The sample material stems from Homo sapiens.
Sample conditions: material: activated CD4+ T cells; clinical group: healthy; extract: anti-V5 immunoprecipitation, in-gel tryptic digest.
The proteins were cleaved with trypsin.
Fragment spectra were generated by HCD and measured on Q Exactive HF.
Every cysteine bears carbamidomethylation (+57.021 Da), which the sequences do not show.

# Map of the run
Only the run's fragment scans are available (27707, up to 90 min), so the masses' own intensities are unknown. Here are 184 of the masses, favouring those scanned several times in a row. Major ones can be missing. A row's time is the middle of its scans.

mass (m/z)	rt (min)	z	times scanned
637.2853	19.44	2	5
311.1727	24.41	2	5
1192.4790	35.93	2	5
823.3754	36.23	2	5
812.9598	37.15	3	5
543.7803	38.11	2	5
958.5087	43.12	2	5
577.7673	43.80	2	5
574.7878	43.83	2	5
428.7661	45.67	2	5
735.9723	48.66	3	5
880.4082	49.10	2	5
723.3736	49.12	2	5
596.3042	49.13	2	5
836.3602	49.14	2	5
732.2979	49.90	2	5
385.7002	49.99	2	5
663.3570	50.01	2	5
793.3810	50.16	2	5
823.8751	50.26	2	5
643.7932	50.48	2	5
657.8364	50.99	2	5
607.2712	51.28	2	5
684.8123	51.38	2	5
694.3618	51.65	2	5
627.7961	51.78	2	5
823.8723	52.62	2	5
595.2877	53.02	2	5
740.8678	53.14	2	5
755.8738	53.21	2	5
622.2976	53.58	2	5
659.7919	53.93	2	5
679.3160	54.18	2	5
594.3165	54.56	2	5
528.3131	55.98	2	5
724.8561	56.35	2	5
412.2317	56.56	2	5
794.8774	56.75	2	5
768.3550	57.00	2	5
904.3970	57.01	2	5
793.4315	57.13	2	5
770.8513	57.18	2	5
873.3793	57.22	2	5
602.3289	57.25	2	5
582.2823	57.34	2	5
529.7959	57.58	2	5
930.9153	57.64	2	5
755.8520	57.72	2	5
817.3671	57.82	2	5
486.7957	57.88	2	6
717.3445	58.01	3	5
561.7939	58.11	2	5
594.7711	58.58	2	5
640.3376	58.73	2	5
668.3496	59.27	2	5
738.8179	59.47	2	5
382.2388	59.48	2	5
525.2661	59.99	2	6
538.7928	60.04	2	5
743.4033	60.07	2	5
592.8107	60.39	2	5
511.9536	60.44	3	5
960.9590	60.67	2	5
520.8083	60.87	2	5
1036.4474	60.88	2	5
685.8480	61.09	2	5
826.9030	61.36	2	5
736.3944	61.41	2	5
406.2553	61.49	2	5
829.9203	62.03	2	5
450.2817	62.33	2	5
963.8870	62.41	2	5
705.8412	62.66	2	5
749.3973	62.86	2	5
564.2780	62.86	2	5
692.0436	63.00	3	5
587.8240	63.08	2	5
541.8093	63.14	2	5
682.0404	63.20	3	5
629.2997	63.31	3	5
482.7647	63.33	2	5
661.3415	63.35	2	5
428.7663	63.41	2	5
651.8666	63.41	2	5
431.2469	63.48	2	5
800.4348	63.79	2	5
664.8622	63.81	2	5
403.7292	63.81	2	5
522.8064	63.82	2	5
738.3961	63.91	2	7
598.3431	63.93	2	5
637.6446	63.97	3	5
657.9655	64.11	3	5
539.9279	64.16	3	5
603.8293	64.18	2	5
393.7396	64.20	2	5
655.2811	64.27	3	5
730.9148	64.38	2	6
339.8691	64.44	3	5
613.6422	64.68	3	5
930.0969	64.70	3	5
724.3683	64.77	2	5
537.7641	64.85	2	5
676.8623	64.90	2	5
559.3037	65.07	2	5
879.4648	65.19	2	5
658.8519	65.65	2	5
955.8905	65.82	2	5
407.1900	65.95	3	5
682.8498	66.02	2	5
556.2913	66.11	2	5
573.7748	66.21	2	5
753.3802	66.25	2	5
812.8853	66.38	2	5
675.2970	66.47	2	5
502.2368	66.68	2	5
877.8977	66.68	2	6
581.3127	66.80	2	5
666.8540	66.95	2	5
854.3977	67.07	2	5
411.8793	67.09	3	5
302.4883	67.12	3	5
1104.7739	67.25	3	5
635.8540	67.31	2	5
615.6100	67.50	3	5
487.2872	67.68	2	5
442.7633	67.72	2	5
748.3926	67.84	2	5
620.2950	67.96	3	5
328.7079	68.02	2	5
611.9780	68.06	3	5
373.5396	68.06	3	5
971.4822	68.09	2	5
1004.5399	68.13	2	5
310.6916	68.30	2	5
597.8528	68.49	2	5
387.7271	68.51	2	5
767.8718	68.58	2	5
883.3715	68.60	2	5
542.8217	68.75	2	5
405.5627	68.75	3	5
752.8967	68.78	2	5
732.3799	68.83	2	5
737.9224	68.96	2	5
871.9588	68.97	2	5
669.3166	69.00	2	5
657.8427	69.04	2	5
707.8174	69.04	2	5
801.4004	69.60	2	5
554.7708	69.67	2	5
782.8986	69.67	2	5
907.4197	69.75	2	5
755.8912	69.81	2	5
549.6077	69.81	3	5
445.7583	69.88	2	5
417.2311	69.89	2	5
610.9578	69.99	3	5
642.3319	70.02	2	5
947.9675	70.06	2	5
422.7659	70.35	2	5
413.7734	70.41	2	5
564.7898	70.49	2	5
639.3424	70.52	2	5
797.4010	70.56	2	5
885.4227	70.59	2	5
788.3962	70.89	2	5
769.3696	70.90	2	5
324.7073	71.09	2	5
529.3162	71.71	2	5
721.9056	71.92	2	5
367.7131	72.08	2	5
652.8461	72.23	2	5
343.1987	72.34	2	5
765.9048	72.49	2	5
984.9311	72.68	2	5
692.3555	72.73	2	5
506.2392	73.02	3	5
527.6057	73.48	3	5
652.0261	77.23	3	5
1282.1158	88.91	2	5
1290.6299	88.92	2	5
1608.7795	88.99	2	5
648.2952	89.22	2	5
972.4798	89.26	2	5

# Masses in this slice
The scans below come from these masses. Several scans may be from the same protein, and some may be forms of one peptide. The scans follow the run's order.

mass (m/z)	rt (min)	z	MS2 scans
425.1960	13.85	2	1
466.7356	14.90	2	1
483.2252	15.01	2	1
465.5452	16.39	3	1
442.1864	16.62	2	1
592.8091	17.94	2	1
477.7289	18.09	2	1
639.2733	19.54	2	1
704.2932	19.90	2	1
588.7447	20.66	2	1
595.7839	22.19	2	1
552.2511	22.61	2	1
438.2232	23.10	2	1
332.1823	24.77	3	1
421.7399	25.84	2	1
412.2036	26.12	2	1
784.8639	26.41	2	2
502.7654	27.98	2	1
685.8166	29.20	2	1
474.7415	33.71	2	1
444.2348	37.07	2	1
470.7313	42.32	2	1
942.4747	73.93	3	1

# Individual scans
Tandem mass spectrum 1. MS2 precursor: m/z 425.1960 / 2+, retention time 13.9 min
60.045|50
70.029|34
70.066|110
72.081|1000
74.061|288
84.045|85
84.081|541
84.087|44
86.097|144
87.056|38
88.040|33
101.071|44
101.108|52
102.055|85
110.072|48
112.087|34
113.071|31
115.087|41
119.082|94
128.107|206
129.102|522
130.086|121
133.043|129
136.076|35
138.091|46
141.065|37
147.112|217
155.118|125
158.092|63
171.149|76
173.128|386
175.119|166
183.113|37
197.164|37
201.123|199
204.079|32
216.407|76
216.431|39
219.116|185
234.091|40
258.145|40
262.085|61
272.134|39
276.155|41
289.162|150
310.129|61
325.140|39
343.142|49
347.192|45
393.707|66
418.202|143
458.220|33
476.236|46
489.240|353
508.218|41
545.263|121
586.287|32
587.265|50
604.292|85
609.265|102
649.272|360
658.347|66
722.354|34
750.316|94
Proposed peptide: VTCAENR
Probability correct: 0.99
Other candidates: none in contention
Protein: T-cell differentiation antigen CD6 (CD6, P30203)
Labelled peaks:
ion	m/z
y(1)+	175.119
y(2)+	289.162
y(3)+	418.202
y(4)+	489.240
y(5)+	649.272
y(5)++	325.140
y(6)+	750.316
b(2)+	201.123
y(1)-NH3+	158.092
y(2)-NH3+	272.134
b(2)-H2O+	183.113
b(3)-H2O+	343.142
a(2)+	173.128
Imm-V	72.081
Imm-T	74.061
Imm-E-H2O	84.045
Imm-N	87.056
Imm-E	102.055
Imm-R-NH3	112.087
Imm-C(cam)	133.043

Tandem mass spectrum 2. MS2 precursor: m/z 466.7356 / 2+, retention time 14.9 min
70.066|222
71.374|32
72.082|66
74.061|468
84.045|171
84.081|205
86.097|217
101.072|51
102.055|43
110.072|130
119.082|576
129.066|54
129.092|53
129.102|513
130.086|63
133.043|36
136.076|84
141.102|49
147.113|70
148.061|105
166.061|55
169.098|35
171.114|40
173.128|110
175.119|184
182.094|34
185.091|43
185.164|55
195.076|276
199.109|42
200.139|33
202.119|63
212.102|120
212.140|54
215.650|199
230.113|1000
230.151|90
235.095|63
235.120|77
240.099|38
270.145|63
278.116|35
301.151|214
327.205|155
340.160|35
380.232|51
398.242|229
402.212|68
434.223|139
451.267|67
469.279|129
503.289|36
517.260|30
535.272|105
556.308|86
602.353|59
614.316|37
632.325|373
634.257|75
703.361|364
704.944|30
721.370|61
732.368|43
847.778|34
Proposed peptide: TQAPTKASE
Probability correct: 0.99
Other candidates: none in contention
Protein: Large ribosomal subunit protein eL29 (RPL29, P47914)
Labelled peaks:
ion	m/z
y(1)+	148.061
y(2)+	235.095
y(4)+	434.223
y(5)+	535.272
y(6)+	632.325
y(7)+	703.361
b(2)+	230.113
b(3)+	301.151
y(5)-H2O+	517.260
y(6)-H2O+	614.316
b(2)-H2O+	212.102
a(1)+	74.061
a(2)+	202.119
APT internal	270.145
PTK internal	327.205
APTK internal	398.242
Imm-P	70.066
Imm-E-H2O	84.045
Imm-K-NH3	84.081
Imm-Q	101.072
Imm-E	102.055

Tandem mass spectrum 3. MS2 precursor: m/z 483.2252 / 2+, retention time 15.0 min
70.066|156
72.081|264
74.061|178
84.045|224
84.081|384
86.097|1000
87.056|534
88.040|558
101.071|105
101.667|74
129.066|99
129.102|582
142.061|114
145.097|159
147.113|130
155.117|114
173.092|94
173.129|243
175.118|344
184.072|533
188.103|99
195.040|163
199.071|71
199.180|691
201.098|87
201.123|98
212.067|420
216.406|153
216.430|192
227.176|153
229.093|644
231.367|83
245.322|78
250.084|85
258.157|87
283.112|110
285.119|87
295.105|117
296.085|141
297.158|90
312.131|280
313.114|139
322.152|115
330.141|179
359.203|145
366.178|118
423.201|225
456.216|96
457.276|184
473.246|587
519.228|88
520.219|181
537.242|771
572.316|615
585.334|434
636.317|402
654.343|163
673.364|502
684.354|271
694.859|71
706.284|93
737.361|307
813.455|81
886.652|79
Proposed peptide: NNTVNTM[+15.9949]R
Probability correct: 0.99
Other candidates: none in contention
Protein: Glycogen phosphorylase, brain form (PYGB, P11216) (or a close relative)
Labelled peaks:
ion	m/z
y(1)+	175.118
y(2)+	322.152
y(3)+	423.201
y(4)+	537.242
y(5)+	636.317
y(6)+	737.361
b(2)+	229.093
b(3)+	330.141
y(2)-CH4SO+	258.157
y(3)-CH4SO+	359.203
y(4)-CH4SO+	473.246
y(4)-H2O+	519.228
y(4)-NH3+	520.219
y(5)-CH4SO+	572.316
y(6)-CH4SO+	673.364
b(2)-NH3+	212.067
b(3)-H2O+	312.131
b(3)-NH3+	313.114
a(1)+	87.056
a(2)+	201.098
Imm-V	72.081
Imm-T	74.061

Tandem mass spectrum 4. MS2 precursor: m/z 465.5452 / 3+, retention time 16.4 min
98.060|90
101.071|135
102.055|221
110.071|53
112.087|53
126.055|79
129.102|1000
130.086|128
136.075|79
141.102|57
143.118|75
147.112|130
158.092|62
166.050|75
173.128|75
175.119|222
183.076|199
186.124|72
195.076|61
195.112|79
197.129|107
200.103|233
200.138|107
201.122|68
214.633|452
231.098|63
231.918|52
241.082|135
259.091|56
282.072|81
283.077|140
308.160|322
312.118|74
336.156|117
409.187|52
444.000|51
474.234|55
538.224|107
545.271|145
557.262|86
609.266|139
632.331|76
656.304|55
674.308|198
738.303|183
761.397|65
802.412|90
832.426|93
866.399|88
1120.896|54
Proposed peptide: AQEEAKEAEM[+15.9949]SR
Probability correct: 0.99
Other candidates: none in contention
Protein: DnaJ homolog subfamily C member 9 (DNAJC9, Q8WXX5)
Labelled peaks:
ion	m/z
y(1)+	175.119
y(3)+	409.187
y(4)+	538.224
y(5)+	609.266
y(6)+	738.303
y(7)+	866.399
b(2)+	200.103
y(1)-NH3+	158.092
y(4)-CH4SO+	474.234
y(5)-CH4SO+	545.271
y(6)-CH4SO+	674.308
b(2)-NH3+	183.076
b(3)-NH3+	312.118
Imm-Q	101.071
Imm-E	102.055
Imm-R-NH3	112.087

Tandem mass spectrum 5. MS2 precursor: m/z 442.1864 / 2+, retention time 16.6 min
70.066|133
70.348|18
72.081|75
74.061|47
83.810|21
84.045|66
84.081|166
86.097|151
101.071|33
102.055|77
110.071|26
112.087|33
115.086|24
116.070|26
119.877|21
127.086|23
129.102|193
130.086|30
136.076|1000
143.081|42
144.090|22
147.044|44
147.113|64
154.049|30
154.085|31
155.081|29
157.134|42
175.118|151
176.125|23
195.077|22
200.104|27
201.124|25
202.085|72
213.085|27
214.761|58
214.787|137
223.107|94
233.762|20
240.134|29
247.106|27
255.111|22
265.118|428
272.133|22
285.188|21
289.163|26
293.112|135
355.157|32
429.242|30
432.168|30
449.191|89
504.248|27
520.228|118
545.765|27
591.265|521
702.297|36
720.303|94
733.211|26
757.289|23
Proposed peptide: YEAACNR
Probability correct: 0.90
Other candidates: none in contention
Protein: Integrin-linked kinase-associated serine/threonine phosphatase 2C (ILKAP, Q9H0C8)
Labelled peaks:
ion	m/z
y(1)+	175.118
y(2)+	289.163
y(3)+	449.191
y(4)+	520.228
y(5)+	591.265
y(6)+	720.303
b(2)+	293.112
y(2)-NH3+	272.133
y(3)-NH3+	432.168
y(6)-H2O+	702.297
a(2)+	265.118
AA-CO internal	115.086
AA internal	143.081
Imm-E-H2O	84.045
Imm-E	102.055
Imm-R-NH3	112.087
Imm-Y	136.076

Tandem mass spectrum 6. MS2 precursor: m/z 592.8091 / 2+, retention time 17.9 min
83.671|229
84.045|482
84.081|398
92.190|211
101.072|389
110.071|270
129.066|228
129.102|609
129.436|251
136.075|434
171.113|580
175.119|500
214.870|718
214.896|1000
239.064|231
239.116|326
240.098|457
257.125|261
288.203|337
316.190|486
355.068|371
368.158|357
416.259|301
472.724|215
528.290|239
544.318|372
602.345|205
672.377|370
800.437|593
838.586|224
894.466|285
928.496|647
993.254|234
Proposed peptide: QQQQQQQLR
Probability correct: 0.99
Other candidates: none in contention
Protein: Nuclear receptor corepressor 1 (NCOR1, O75376) (or a close relative)
Labelled peaks:
ion	m/z
y(1)+	175.119
y(2)+	288.203
y(3)+	416.259
y(4)+	544.318
y(5)+	672.377
y(6)+	800.437
y(7)+	928.496
b(2)+	257.125
b(2)-H2O+	239.116
b(2)-NH3+	240.098
b(3)-NH3+	368.158
a(1)+	101.072
Imm-Q-NH3	84.045

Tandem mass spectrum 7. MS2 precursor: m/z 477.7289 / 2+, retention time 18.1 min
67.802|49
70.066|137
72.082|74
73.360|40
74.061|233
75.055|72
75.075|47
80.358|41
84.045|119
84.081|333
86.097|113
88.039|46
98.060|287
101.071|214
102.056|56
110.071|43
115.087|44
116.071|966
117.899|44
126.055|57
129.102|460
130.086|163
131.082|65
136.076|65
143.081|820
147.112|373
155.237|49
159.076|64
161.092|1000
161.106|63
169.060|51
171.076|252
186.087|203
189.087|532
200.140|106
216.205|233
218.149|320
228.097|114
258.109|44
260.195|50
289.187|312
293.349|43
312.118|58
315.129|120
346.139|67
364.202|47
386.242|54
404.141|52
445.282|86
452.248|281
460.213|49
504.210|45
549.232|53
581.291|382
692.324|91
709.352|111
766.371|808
Proposed peptide: STGQEYAAK
Probability correct: 0.99
Other candidates: none in contention
Protein: Serine/threonine-protein kinase 17B (STK17B, O94768)
Labelled peaks:
ion	m/z
y(1)+	147.112
y(2)+	218.149
y(3)+	289.187
y(4)+	452.248
y(5)+	581.291
y(6)+	709.352
y(7)+	766.371
b(2)+	189.087
y(1)-H2O+	129.102
y(1)-NH3+	130.086
y(2)-H2O+	200.140
y(6)-NH3+	692.324
b(2)-H2O+	171.076
b(3)-H2O+	228.097
a(2)+	161.092
AA-CO internal	115.087
TG-CO internal	131.082
AA internal	143.081
TG internal	159.076
GQ internal	186.087
QE internal	258.109
GQE internal	315.129
Imm-T	74.061
Imm-E-H2O	84.045
Imm-K-NH3	84.081
Imm-Q	101.071
Imm-E	102.056
Imm-Y	136.076

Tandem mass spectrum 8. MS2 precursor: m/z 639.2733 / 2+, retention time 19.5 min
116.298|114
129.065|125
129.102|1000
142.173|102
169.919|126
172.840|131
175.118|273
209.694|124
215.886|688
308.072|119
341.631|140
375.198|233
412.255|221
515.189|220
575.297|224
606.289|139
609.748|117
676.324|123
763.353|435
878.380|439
Proposed peptide: [-17.0265]-QCKDSATEAER
Probability correct: 0.99
Other candidates: none in contention
Protein: Proline-serine-threonine phosphatase-interacting protein 1 (PSTPIP1, O43586)
Labelled peaks:
ion	m/z
y(1)+	175.118
y(3)+	375.198
y(6)+	676.324
y(7)+	763.353
y(8)+	878.380
b(4)+	515.189

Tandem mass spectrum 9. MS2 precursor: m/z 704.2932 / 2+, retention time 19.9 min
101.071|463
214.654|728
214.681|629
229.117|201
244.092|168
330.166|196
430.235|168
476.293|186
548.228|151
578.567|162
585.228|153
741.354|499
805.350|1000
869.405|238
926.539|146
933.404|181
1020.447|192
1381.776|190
Proposed peptide: GSQDSGAPGEAM[+15.9949]ER
Probability correct: 0.60
Other candidates: none in contention
Protein: Regulator of nonsense transcripts 3A (UPF3A, Q9H1J1), if the peptide is right
Labelled peaks:
ion	m/z
y(7)+	805.350
y(9)+	933.404
y(10)+	1020.447
y(7)-CH4SO+	741.354
y(9)-CH4SO+	869.405
b(7)-H2O+	585.228
Imm-Q	101.071

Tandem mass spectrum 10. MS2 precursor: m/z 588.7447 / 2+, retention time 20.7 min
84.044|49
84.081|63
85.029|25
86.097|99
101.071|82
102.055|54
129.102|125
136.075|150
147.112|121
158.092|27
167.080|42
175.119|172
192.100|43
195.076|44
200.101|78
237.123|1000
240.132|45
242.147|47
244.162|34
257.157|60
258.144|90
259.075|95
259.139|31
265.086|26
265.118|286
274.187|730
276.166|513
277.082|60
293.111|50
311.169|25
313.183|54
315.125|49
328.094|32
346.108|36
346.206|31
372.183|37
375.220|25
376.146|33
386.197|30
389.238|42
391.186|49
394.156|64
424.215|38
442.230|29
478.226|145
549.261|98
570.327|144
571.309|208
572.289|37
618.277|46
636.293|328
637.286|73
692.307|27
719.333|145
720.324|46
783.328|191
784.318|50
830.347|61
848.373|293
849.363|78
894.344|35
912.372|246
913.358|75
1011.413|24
Proposed peptide: TYEM[+15.9949]SASDTR
Probability correct: 0.99
Other candidates: none in contention
Protein: Differentially expressed in FDCP 6 homolog (DEF6, Q9H4E7)
Labelled peaks:
ion	m/z
y(1)+	175.119
y(2)+	276.166
y(4)+	478.226
y(5)+	549.261
y(6)+	636.293
y(7)+	783.328
y(8)+	912.372
b(2)+	265.118
b(3)+	394.156
y(1)-NH3+	158.092
y(2)-NH3+	259.139
y(6)-H2O+	618.277
y(7)-CH4SO+	719.333
y(8)-CH4SO+	848.373
b(3)-H2O+	376.146
a(2)+	237.123
YE internal	293.111
Imm-E-H2O	84.044
Imm-E	102.055
Imm-Y	136.075

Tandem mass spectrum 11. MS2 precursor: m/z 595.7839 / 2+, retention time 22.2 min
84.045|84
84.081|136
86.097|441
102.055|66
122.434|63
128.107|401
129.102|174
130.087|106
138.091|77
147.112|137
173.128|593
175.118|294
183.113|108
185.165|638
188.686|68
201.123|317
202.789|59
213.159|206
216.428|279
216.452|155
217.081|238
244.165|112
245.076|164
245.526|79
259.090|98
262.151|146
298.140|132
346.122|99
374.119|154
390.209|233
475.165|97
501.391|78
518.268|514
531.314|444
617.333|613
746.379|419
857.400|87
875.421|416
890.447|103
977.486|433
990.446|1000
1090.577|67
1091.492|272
Proposed peptide: VTDEEVQQSR
Probability correct: 0.99
Other candidates: none in contention
Protein: T-cell differentiation antigen CD6 (CD6, P30203)
Labelled peaks:
ion	m/z
y(1)+	175.118
y(2)+	262.151
y(3)+	390.209
y(4)+	518.268
y(5)+	617.333
y(6)+	746.379
y(7)+	875.421
y(8)+	990.446
y(9)+	1091.492
b(2)+	201.123
y(7)-H2O+	857.400
b(2)-H2O+	183.113
b(3)-H2O+	298.140
a(2)+	173.128
TD internal	217.081
DE internal	245.076
EE internal	259.090
TDE internal	346.122
DEE internal	374.119
TDEE internal	475.165
Imm-E-H2O	84.045
Imm-E	102.055

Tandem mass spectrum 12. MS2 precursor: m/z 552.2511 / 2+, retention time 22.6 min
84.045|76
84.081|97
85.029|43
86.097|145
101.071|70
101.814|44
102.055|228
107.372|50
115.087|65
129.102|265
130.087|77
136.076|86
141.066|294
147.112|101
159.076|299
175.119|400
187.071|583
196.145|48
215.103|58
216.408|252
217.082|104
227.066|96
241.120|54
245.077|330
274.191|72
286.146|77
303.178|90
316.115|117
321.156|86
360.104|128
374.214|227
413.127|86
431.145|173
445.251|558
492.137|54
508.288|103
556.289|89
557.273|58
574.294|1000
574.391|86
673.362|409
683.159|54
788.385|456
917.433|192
Proposed peptide: ADEDVEAAQR
Probability correct: 0.99
Other candidates: none in contention
Protein: Differentially expressed in FDCP 6 homolog (DEF6, Q9H4E7)
Labelled peaks:
ion	m/z
y(1)+	175.119
y(2)+	303.178
y(3)+	374.214
y(4)+	445.251
y(5)+	574.294
y(6)+	673.362
y(7)+	788.385
y(8)+	917.433
b(2)+	187.071
b(3)+	316.115
b(4)+	431.145
y(5)-H2O+	556.289
y(5)-NH3+	557.273
b(4)-H2O+	413.127
a(2)+	159.076
DV internal	215.103
DE-CO internal	217.082
DE-H2O internal	227.066
DE internal	245.077
DED internal	360.104
Imm-E-H2O	84.045
Imm-Q	101.071
Imm-E	102.055

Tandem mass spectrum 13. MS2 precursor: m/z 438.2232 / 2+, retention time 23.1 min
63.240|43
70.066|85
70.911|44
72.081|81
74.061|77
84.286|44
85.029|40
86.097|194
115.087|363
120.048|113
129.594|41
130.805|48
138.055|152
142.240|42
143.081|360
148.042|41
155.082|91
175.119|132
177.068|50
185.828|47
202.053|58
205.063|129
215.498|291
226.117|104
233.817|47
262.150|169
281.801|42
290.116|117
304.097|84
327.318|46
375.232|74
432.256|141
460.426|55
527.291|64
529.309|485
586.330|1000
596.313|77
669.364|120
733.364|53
Proposed peptide: AAM[+15.9949]GPGISR
Probability correct: 0.99
Other candidates: none in contention
Protein: Phosphopentomutase (PGM2, Q96G03)
Labelled peaks:
ion	m/z
y(1)+	175.119
y(2)+	262.150
y(3)+	375.232
y(4)+	432.256
y(5)+	529.309
y(6)+	586.330
y(7)+	733.364
b(2)+	143.081
b(3)+	290.116
y(7)-CH4SO+	669.364
b(3)-CH4SO+	226.117
a(2)+	115.087
GP internal	155.082
M[+15.9949]G-CO internal	177.068
M[+15.9949]G internal	205.063
Imm-P	70.066
Imm-L/I	86.097

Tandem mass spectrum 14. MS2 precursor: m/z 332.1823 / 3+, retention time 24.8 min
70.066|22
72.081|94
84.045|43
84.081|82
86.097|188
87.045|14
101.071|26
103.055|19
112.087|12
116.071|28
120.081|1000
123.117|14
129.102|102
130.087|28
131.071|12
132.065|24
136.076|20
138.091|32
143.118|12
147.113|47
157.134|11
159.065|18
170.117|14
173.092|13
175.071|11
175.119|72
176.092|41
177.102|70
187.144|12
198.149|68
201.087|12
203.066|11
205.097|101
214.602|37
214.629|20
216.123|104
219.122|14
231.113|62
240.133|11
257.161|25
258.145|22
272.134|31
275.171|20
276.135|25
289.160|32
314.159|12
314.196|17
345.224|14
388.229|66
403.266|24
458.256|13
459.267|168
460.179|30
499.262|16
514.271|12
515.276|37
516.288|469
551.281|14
Proposed peptide: unknown

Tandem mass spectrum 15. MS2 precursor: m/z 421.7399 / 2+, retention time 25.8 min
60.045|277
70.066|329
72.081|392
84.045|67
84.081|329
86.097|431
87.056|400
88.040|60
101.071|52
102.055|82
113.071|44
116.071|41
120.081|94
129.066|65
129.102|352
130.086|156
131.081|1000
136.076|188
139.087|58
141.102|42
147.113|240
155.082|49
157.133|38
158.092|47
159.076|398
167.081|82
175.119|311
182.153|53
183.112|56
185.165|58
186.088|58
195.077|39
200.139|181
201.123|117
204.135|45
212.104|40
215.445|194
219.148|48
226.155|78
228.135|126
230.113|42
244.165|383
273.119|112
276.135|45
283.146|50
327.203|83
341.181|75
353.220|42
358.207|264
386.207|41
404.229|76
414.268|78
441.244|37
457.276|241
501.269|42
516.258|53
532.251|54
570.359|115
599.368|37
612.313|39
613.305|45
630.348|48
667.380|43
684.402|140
Proposed peptide: SANLVNPK
Probability correct: 0.99
Other candidates: none in contention
Protein: Proline-serine-threonine phosphatase-interacting protein 2 (PSTPIP2, Q9H939)
Labelled peaks:
ion	m/z
y(1)+	147.113
y(2)+	244.165
y(3)+	358.207
y(4)+	457.276
y(5)+	570.359
y(6)+	684.402
b(2)+	159.076
b(3)+	273.119
b(4)+	386.207
y(1)-H2O+	129.102
y(1)-NH3+	130.086
y(2)-H2O+	226.155
y(3)-NH3+	341.181
y(6)-NH3+	667.380
a(1)+	60.045
a(2)+	131.081
AN-CO internal	158.092
AN internal	186.088
NL-CO internal	200.139
NP internal	212.104
NL internal	228.135
NLV internal	327.203
NLVN internal	441.244
Imm-P	70.066
Imm-V	72.081
Imm-K-NH3	84.081
Imm-L/I	86.097
Imm-N	87.056

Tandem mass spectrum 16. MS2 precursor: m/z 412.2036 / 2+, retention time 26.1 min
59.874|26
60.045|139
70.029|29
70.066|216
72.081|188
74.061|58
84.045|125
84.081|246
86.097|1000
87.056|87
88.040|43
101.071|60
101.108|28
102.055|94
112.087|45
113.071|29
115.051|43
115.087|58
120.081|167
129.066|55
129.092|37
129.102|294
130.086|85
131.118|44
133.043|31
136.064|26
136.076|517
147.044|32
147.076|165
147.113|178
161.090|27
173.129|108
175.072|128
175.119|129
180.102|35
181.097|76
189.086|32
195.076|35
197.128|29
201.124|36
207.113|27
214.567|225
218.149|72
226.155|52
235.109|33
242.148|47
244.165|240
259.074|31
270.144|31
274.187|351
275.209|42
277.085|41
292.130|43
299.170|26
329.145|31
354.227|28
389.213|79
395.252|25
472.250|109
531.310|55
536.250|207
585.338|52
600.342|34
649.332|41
Proposed peptide: SSIM[+15.9949]DVR
Probability correct: 0.99
Other candidates: none in contention
Protein: BOS complex subunit NCLN (NCLN, Q969V3)
Labelled peaks:
ion	m/z
y(1)+	175.119
y(2)+	274.187
y(3)+	389.213
y(4)+	536.250
y(5)+	649.332
b(2)+	175.072
y(4)-CH4SO+	472.250
y(5)-CH4SO+	585.338
b(3)-H2O+	270.144
a(1)+	60.045
a(2)+	147.076
Imm-V	72.081
Imm-L/I	86.097
Imm-D	88.040
Imm-R-NH3	112.087

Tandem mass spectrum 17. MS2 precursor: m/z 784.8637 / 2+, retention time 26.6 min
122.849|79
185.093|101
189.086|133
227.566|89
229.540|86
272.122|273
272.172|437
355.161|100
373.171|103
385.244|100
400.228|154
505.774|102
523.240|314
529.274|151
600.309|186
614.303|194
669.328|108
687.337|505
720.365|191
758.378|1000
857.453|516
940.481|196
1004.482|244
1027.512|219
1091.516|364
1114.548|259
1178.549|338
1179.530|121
Proposed peptide: TSTTSSM[+15.9949]VASAEQPR
Probability correct: 0.99
Other candidates: none in contention
Protein: Protein phosphatase inhibitor 2 family member B (PPP1R2B, Q6NXS1) (or a close relative)
Labelled peaks:
ion	m/z
y(2)+	272.172
y(3)+	400.228
y(4)+	529.274
y(5)+	600.309
y(6)+	687.337
y(7)+	758.378
y(8)+	857.453
y(9)+	1004.482
y(10)+	1091.516
y(11)+	1178.549
b(2)+	189.086
y(6)-H2O+	669.328
y(9)-CH4SO+	940.481
y(10)-CH4SO+	1027.512
y(11)-CH4SO+	1114.548
b(3)-H2O+	272.122
b(4)-H2O+	373.171
EQP internal	355.161

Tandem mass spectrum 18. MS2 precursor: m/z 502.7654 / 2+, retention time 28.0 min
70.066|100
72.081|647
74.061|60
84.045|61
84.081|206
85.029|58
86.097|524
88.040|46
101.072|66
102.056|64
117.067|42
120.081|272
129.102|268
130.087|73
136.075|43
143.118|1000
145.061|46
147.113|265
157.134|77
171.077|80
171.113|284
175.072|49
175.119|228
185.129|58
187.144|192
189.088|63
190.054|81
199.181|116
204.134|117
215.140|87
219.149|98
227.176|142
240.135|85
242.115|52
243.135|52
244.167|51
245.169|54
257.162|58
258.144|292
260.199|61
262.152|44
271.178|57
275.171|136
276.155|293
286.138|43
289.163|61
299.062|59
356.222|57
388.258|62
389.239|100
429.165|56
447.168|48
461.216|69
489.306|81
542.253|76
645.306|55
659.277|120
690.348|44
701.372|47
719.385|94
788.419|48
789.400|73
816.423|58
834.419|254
Proposed peptide: AVDTETLQK
Probability correct: 0.99
Other candidates: none in contention
Protein: Probable ATP-dependent RNA helicase DDX60 (DDX60, Q8IY21)
Labelled peaks:
ion	m/z
y(1)+	147.113
y(2)+	275.171
y(3)+	388.258
y(4)+	489.306
y(6)+	719.385
y(7)+	834.419
b(2)+	171.113
b(3)+	286.138
y(1)-H2O+	129.102
y(1)-NH3+	130.087
y(2)-H2O+	257.162
y(6)-H2O+	701.372
a(2)+	143.118
a(3)+	258.144
TL-CO internal	187.144
TL internal	215.140
DTET internal	447.168
Imm-V	72.081
Imm-T	74.061
Imm-E-H2O	84.045
Imm-K-NH3	84.081
Imm-L/I	86.097
Imm-D	88.040
Imm-Q	101.072
Imm-E	102.056

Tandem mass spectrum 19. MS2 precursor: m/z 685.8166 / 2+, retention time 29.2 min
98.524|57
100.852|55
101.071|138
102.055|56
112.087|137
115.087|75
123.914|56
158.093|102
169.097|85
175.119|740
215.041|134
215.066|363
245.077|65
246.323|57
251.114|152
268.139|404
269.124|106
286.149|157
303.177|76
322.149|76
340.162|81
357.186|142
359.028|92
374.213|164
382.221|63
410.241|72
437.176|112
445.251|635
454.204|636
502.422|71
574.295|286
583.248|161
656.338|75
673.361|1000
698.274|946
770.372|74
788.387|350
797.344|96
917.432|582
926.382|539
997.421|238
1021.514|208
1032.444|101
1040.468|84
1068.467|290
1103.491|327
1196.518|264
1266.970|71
Compared with scan 12, the neutral mass is about 267.13 Da heavier. Shared peaks include that scan's y(1)+, y(2)+, y(3)+, y(4)+, y(5)+, y(6)+, y(7)+ and y(8)+. Shifted by that mass: that scan's b(2)+ to 454.204 (b(4)+ here), b(3)+ to 583.248 (b(5)+ here), b(4)+ to 698.274 (b(6)+ here).
Proposed peptide: [-17.0265]-QRADEDVEAAQR
Probability correct: 0.99
Other candidates: none in contention
Protein: Differentially expressed in FDCP 6 homolog (DEF6, Q9H4E7)
Labelled peaks:
ion	m/z
y(1)+	175.119
y(2)+	303.177
y(3)+	374.213
y(4)+	445.251
y(5)+	574.295
y(6)+	673.361
y(7)+	788.387
y(8)+	917.432
y(10)+	1103.491
b(2)+	268.139
b(4)+	454.204
b(5)+	583.248
b(6)+	698.274
b(7)+	797.344
b(8)+	926.382
b(9)+	997.421
b(10)+	1068.467
b(11)+	1196.518
y(1)-NH3+	158.093
y(2)-NH3+	286.149
y(3)-NH3+	357.186
y(6)-NH3+	656.338
y(7)-H2O+	770.372
b(2)-NH3+	251.114
b(3)-NH3+	322.149
b(4)-NH3+	437.176
a(10)+	1040.468
DE internal	245.077
Imm-Q	101.071
Imm-E	102.055
Imm-R-NH3	112.087

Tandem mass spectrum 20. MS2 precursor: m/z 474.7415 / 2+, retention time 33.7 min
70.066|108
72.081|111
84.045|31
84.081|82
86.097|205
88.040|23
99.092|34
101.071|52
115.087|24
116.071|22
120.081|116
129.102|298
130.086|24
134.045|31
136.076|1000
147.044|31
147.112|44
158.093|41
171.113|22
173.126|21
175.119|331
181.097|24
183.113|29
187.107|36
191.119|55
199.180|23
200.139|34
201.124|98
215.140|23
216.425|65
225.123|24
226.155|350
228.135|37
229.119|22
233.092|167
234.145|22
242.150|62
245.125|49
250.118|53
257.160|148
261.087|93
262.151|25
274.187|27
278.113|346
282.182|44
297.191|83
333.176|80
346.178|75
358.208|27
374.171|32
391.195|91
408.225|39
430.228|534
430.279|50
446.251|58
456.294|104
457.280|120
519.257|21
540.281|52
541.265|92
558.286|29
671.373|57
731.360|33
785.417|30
Proposed peptide: YNLQPKAD
Probability correct: 0.99
Other candidates: none in contention
Protein: Phosphopentomutase (PGM2, Q96G03)
Labelled peaks:
ion	m/z
y(1)+	134.045
y(3)+	333.176
y(4)+	430.228
y(5)+	558.286
y(6)+	671.373
y(7)+	785.417
b(2)+	278.113
b(3)+	391.195
b(4)+	519.257
b(7)++	408.225
y(5)-H2O+	540.281
y(5)-NH3+	541.265
b(2)-NH3+	261.087
b(3)-NH3+	374.171
a(2)+	250.118
KA internal	200.139
PK internal	226.155
NL internal	228.135
LQ internal	242.150
PKA internal	297.191
Imm-P	70.066
Imm-Q-NH3	84.045
Imm-K-NH3	84.081
Imm-L/I	86.097
Imm-D	88.040
Imm-Q	101.071
Imm-Y	136.076

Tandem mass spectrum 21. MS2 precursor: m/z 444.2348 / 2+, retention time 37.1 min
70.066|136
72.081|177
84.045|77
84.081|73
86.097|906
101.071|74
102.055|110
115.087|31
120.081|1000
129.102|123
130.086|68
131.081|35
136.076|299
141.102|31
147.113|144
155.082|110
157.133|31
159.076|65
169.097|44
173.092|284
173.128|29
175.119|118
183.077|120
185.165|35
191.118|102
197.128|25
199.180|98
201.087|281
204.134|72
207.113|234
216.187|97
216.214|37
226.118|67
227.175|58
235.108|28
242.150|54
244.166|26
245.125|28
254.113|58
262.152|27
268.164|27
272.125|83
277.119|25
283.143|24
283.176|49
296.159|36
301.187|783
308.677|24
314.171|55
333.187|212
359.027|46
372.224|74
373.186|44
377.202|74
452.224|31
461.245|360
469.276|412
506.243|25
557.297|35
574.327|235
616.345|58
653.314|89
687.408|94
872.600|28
Proposed peptide: EAAFPAPGK
Probability correct: 0.99
Other candidates: none in contention
Protein: DENN domain-containing protein 2D (DENND2D, Q9H6A0)
Labelled peaks:
ion	m/z
y(1)+	147.113
y(2)+	204.134
y(3)+	301.187
y(4)+	372.224
y(5)+	469.276
y(6)+	616.345
y(6)++	308.677
b(2)+	201.087
b(3)+	272.125
y(1)-H2O+	129.102
y(1)-NH3+	130.086
y(3)-H2O+	283.176
b(2)-H2O+	183.077
b(3)-H2O+	254.113
a(1)+	102.055
a(2)+	173.092
PA-CO internal	141.102
PG internal	155.082
PA internal	169.097
APG internal	226.118
Imm-P	70.066
Imm-E-H2O	84.045
Imm-K-NH3	84.081
Imm-F	120.081
Probably co-isolated: EALLQASR, 2+, precursor 444.25. Ions: y(1)+ 175.119, y(2)+ 262.152, b(3)+ 314.171, y(3)+ 333.187, y(4)+ 461.245, y(5)+ 574.327

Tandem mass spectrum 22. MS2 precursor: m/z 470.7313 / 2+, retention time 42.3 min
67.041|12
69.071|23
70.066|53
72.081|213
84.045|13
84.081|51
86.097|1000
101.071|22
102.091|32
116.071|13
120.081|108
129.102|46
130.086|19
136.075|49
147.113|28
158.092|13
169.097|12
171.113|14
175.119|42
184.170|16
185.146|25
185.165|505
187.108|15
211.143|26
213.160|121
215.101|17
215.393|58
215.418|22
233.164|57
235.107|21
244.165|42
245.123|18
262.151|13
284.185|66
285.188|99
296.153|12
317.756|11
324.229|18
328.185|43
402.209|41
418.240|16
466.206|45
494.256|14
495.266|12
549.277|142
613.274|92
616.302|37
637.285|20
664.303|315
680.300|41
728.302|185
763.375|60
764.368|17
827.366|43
Proposed peptide: IVDFGM[+15.9949]SR
Probability correct: 0.99
Other candidates: none in contention
Protein: Serine/threonine-protein kinase 17B (STK17B, O94768)
Labelled peaks:
ion	m/z
y(1)+	175.119
y(2)+	262.151
y(4)+	466.206
y(5)+	613.274
y(6)+	728.302
y(7)+	827.366
b(2)+	213.160
b(3)+	328.185
y(1)-NH3+	158.092
y(2)-NH3+	245.123
y(4)-CH4SO+	402.209
y(5)-CH4SO+	549.277
y(6)-CH4SO+	664.303
y(7)-CH4SO+	763.375
a(2)+	185.165
VD-CO internal	187.108
VD internal	215.101
Imm-V	72.081
Imm-L/I	86.097
Imm-F	120.081

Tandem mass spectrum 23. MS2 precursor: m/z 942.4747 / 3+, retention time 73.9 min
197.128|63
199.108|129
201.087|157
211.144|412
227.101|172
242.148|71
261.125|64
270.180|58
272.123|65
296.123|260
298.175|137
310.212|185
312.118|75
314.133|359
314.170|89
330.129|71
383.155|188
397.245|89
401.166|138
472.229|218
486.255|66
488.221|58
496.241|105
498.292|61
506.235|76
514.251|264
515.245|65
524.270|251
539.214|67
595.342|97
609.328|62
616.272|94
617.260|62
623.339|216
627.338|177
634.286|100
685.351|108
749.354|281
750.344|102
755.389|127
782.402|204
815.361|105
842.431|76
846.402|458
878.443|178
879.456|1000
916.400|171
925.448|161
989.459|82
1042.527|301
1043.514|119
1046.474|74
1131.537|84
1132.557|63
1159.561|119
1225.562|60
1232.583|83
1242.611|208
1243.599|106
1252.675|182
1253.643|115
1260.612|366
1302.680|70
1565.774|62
Proposed peptide: EAEALLQSM[+15.9949]GLTPESPIVPPPM[+15.9949]SPSSK
Probability correct: 0.90
Other candidates: none in contention
Protein: Isoform 2B of Cytoplasmic dynein 1 intermediate chain 2 (DYNC1I2, Q13409-2)
Labelled peaks:
ion	m/z
y(7)+	749.354
y(8)+	846.402
y(9)++	472.229
y(10)+	1042.527
y(12)+	1252.675
y(15)+	1565.774
b(2)+	201.087
b(3)+	330.129
b(4)+	401.166
b(5)+	514.251
b(6)+	627.338
b(7)+	755.389
b(8)+	842.431
b(9)+	989.459
b(10)+	1046.474
b(11)+	1159.561
b(12)+	1260.612
y(6)-H2O+	634.286
y(7)-CH4SO+	685.351
y(8)-CH4SO+	782.402
y(9)-CH4SO+	879.456
y(9)-H2O+	925.448
b(3)-H2O+	312.118
b(4)-H2O+	383.155
b(5)-H2O+	496.241
b(6)-H2O+	609.328
b(12)-H2O+	1242.611
b(12)-NH3+	1243.599
a(5)+	486.255
VP internal	197.128
TP internal	199.108
PI internal	211.144
PE internal	227.101
LQ internal	242.148
AEA internal	272.123
PES-H2O internal	296.123
SPI internal	298.175
PIV internal	310.212
PES internal	314.133
EAL internal	314.170
SPIV internal	397.245
PESPI internal	524.270
PESPIV internal	623.339

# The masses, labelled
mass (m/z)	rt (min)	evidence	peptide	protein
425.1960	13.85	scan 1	VTCAENR	CD6
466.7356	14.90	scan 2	TQAPTKASE	RPL29
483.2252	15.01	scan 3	NNTVNTM[+15.9949]R	PYGB (or a close relative)
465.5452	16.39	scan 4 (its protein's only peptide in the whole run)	AQEEAKEAEM[+15.9949]SR	DNAJC9 (rests on one peptide)
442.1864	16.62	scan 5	YEAACNR	ILKAP
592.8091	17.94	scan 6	QQQQQQQLR	NCOR1 (or a close relative)
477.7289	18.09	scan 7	STGQEYAAK	STK17B
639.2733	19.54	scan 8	[-17.0265]-QCKDSATEAER	PSTPIP1
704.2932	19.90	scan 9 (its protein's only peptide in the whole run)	GSQDSGAPGEAM[+15.9949]ER (uncertain)	UPF3A, if the peptide is right (rests on one peptide)
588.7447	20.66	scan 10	TYEM[+15.9949]SASDTR	DEF6
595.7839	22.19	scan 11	VTDEEVQQSR	CD6
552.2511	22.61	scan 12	ADEDVEAAQR	DEF6
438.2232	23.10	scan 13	AAM[+15.9949]GPGISR	PGM2
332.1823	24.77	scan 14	unknown	-
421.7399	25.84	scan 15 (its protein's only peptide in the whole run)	SANLVNPK	PSTPIP2 (rests on one peptide)
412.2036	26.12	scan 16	SSIM[+15.9949]DVR	NCLN
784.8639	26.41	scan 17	TSTTSSM[+15.9949]VASAEQPR	PPP1R2B (or a close relative)
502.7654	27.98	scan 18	AVDTETLQK	DDX60
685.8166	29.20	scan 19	[-17.0265]-QRADEDVEAAQR	DEF6
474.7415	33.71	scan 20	YNLQPKAD	PGM2
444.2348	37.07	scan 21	EAAFPAPGK	DENND2D
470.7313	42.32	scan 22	IVDFGM[+15.9949]SR	STK17B
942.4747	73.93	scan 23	EAEALLQSM[+15.9949]GLTPESPIVPPPM[+15.9949]SPSSK	DYNC1I2

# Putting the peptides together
- Scans 1 and 11: 2 peptides of T-cell differentiation antigen CD6 (CD6, P30203). These scans cover residues 153-159 and 510-519 of its 668 residues.
- Scans 7 and 22: 2 peptides of Serine/threonine-protein kinase 17B (STK17B, O94768). These scans cover residues 54-62 and 177-184 of its 372 residues.
- Scans 10, 12 and 19: 3 peptides of Differentially expressed in FDCP 6 homolog (DEF6, Q9H4E7). These scans cover residues 289-298 and 520-531 of its 631 residues.
- Scans 13 and 20: 2 peptides of Phosphopentomutase (PGM2, Q96G03). These scans cover residues 64-72 and 605-612 of its 612 residues.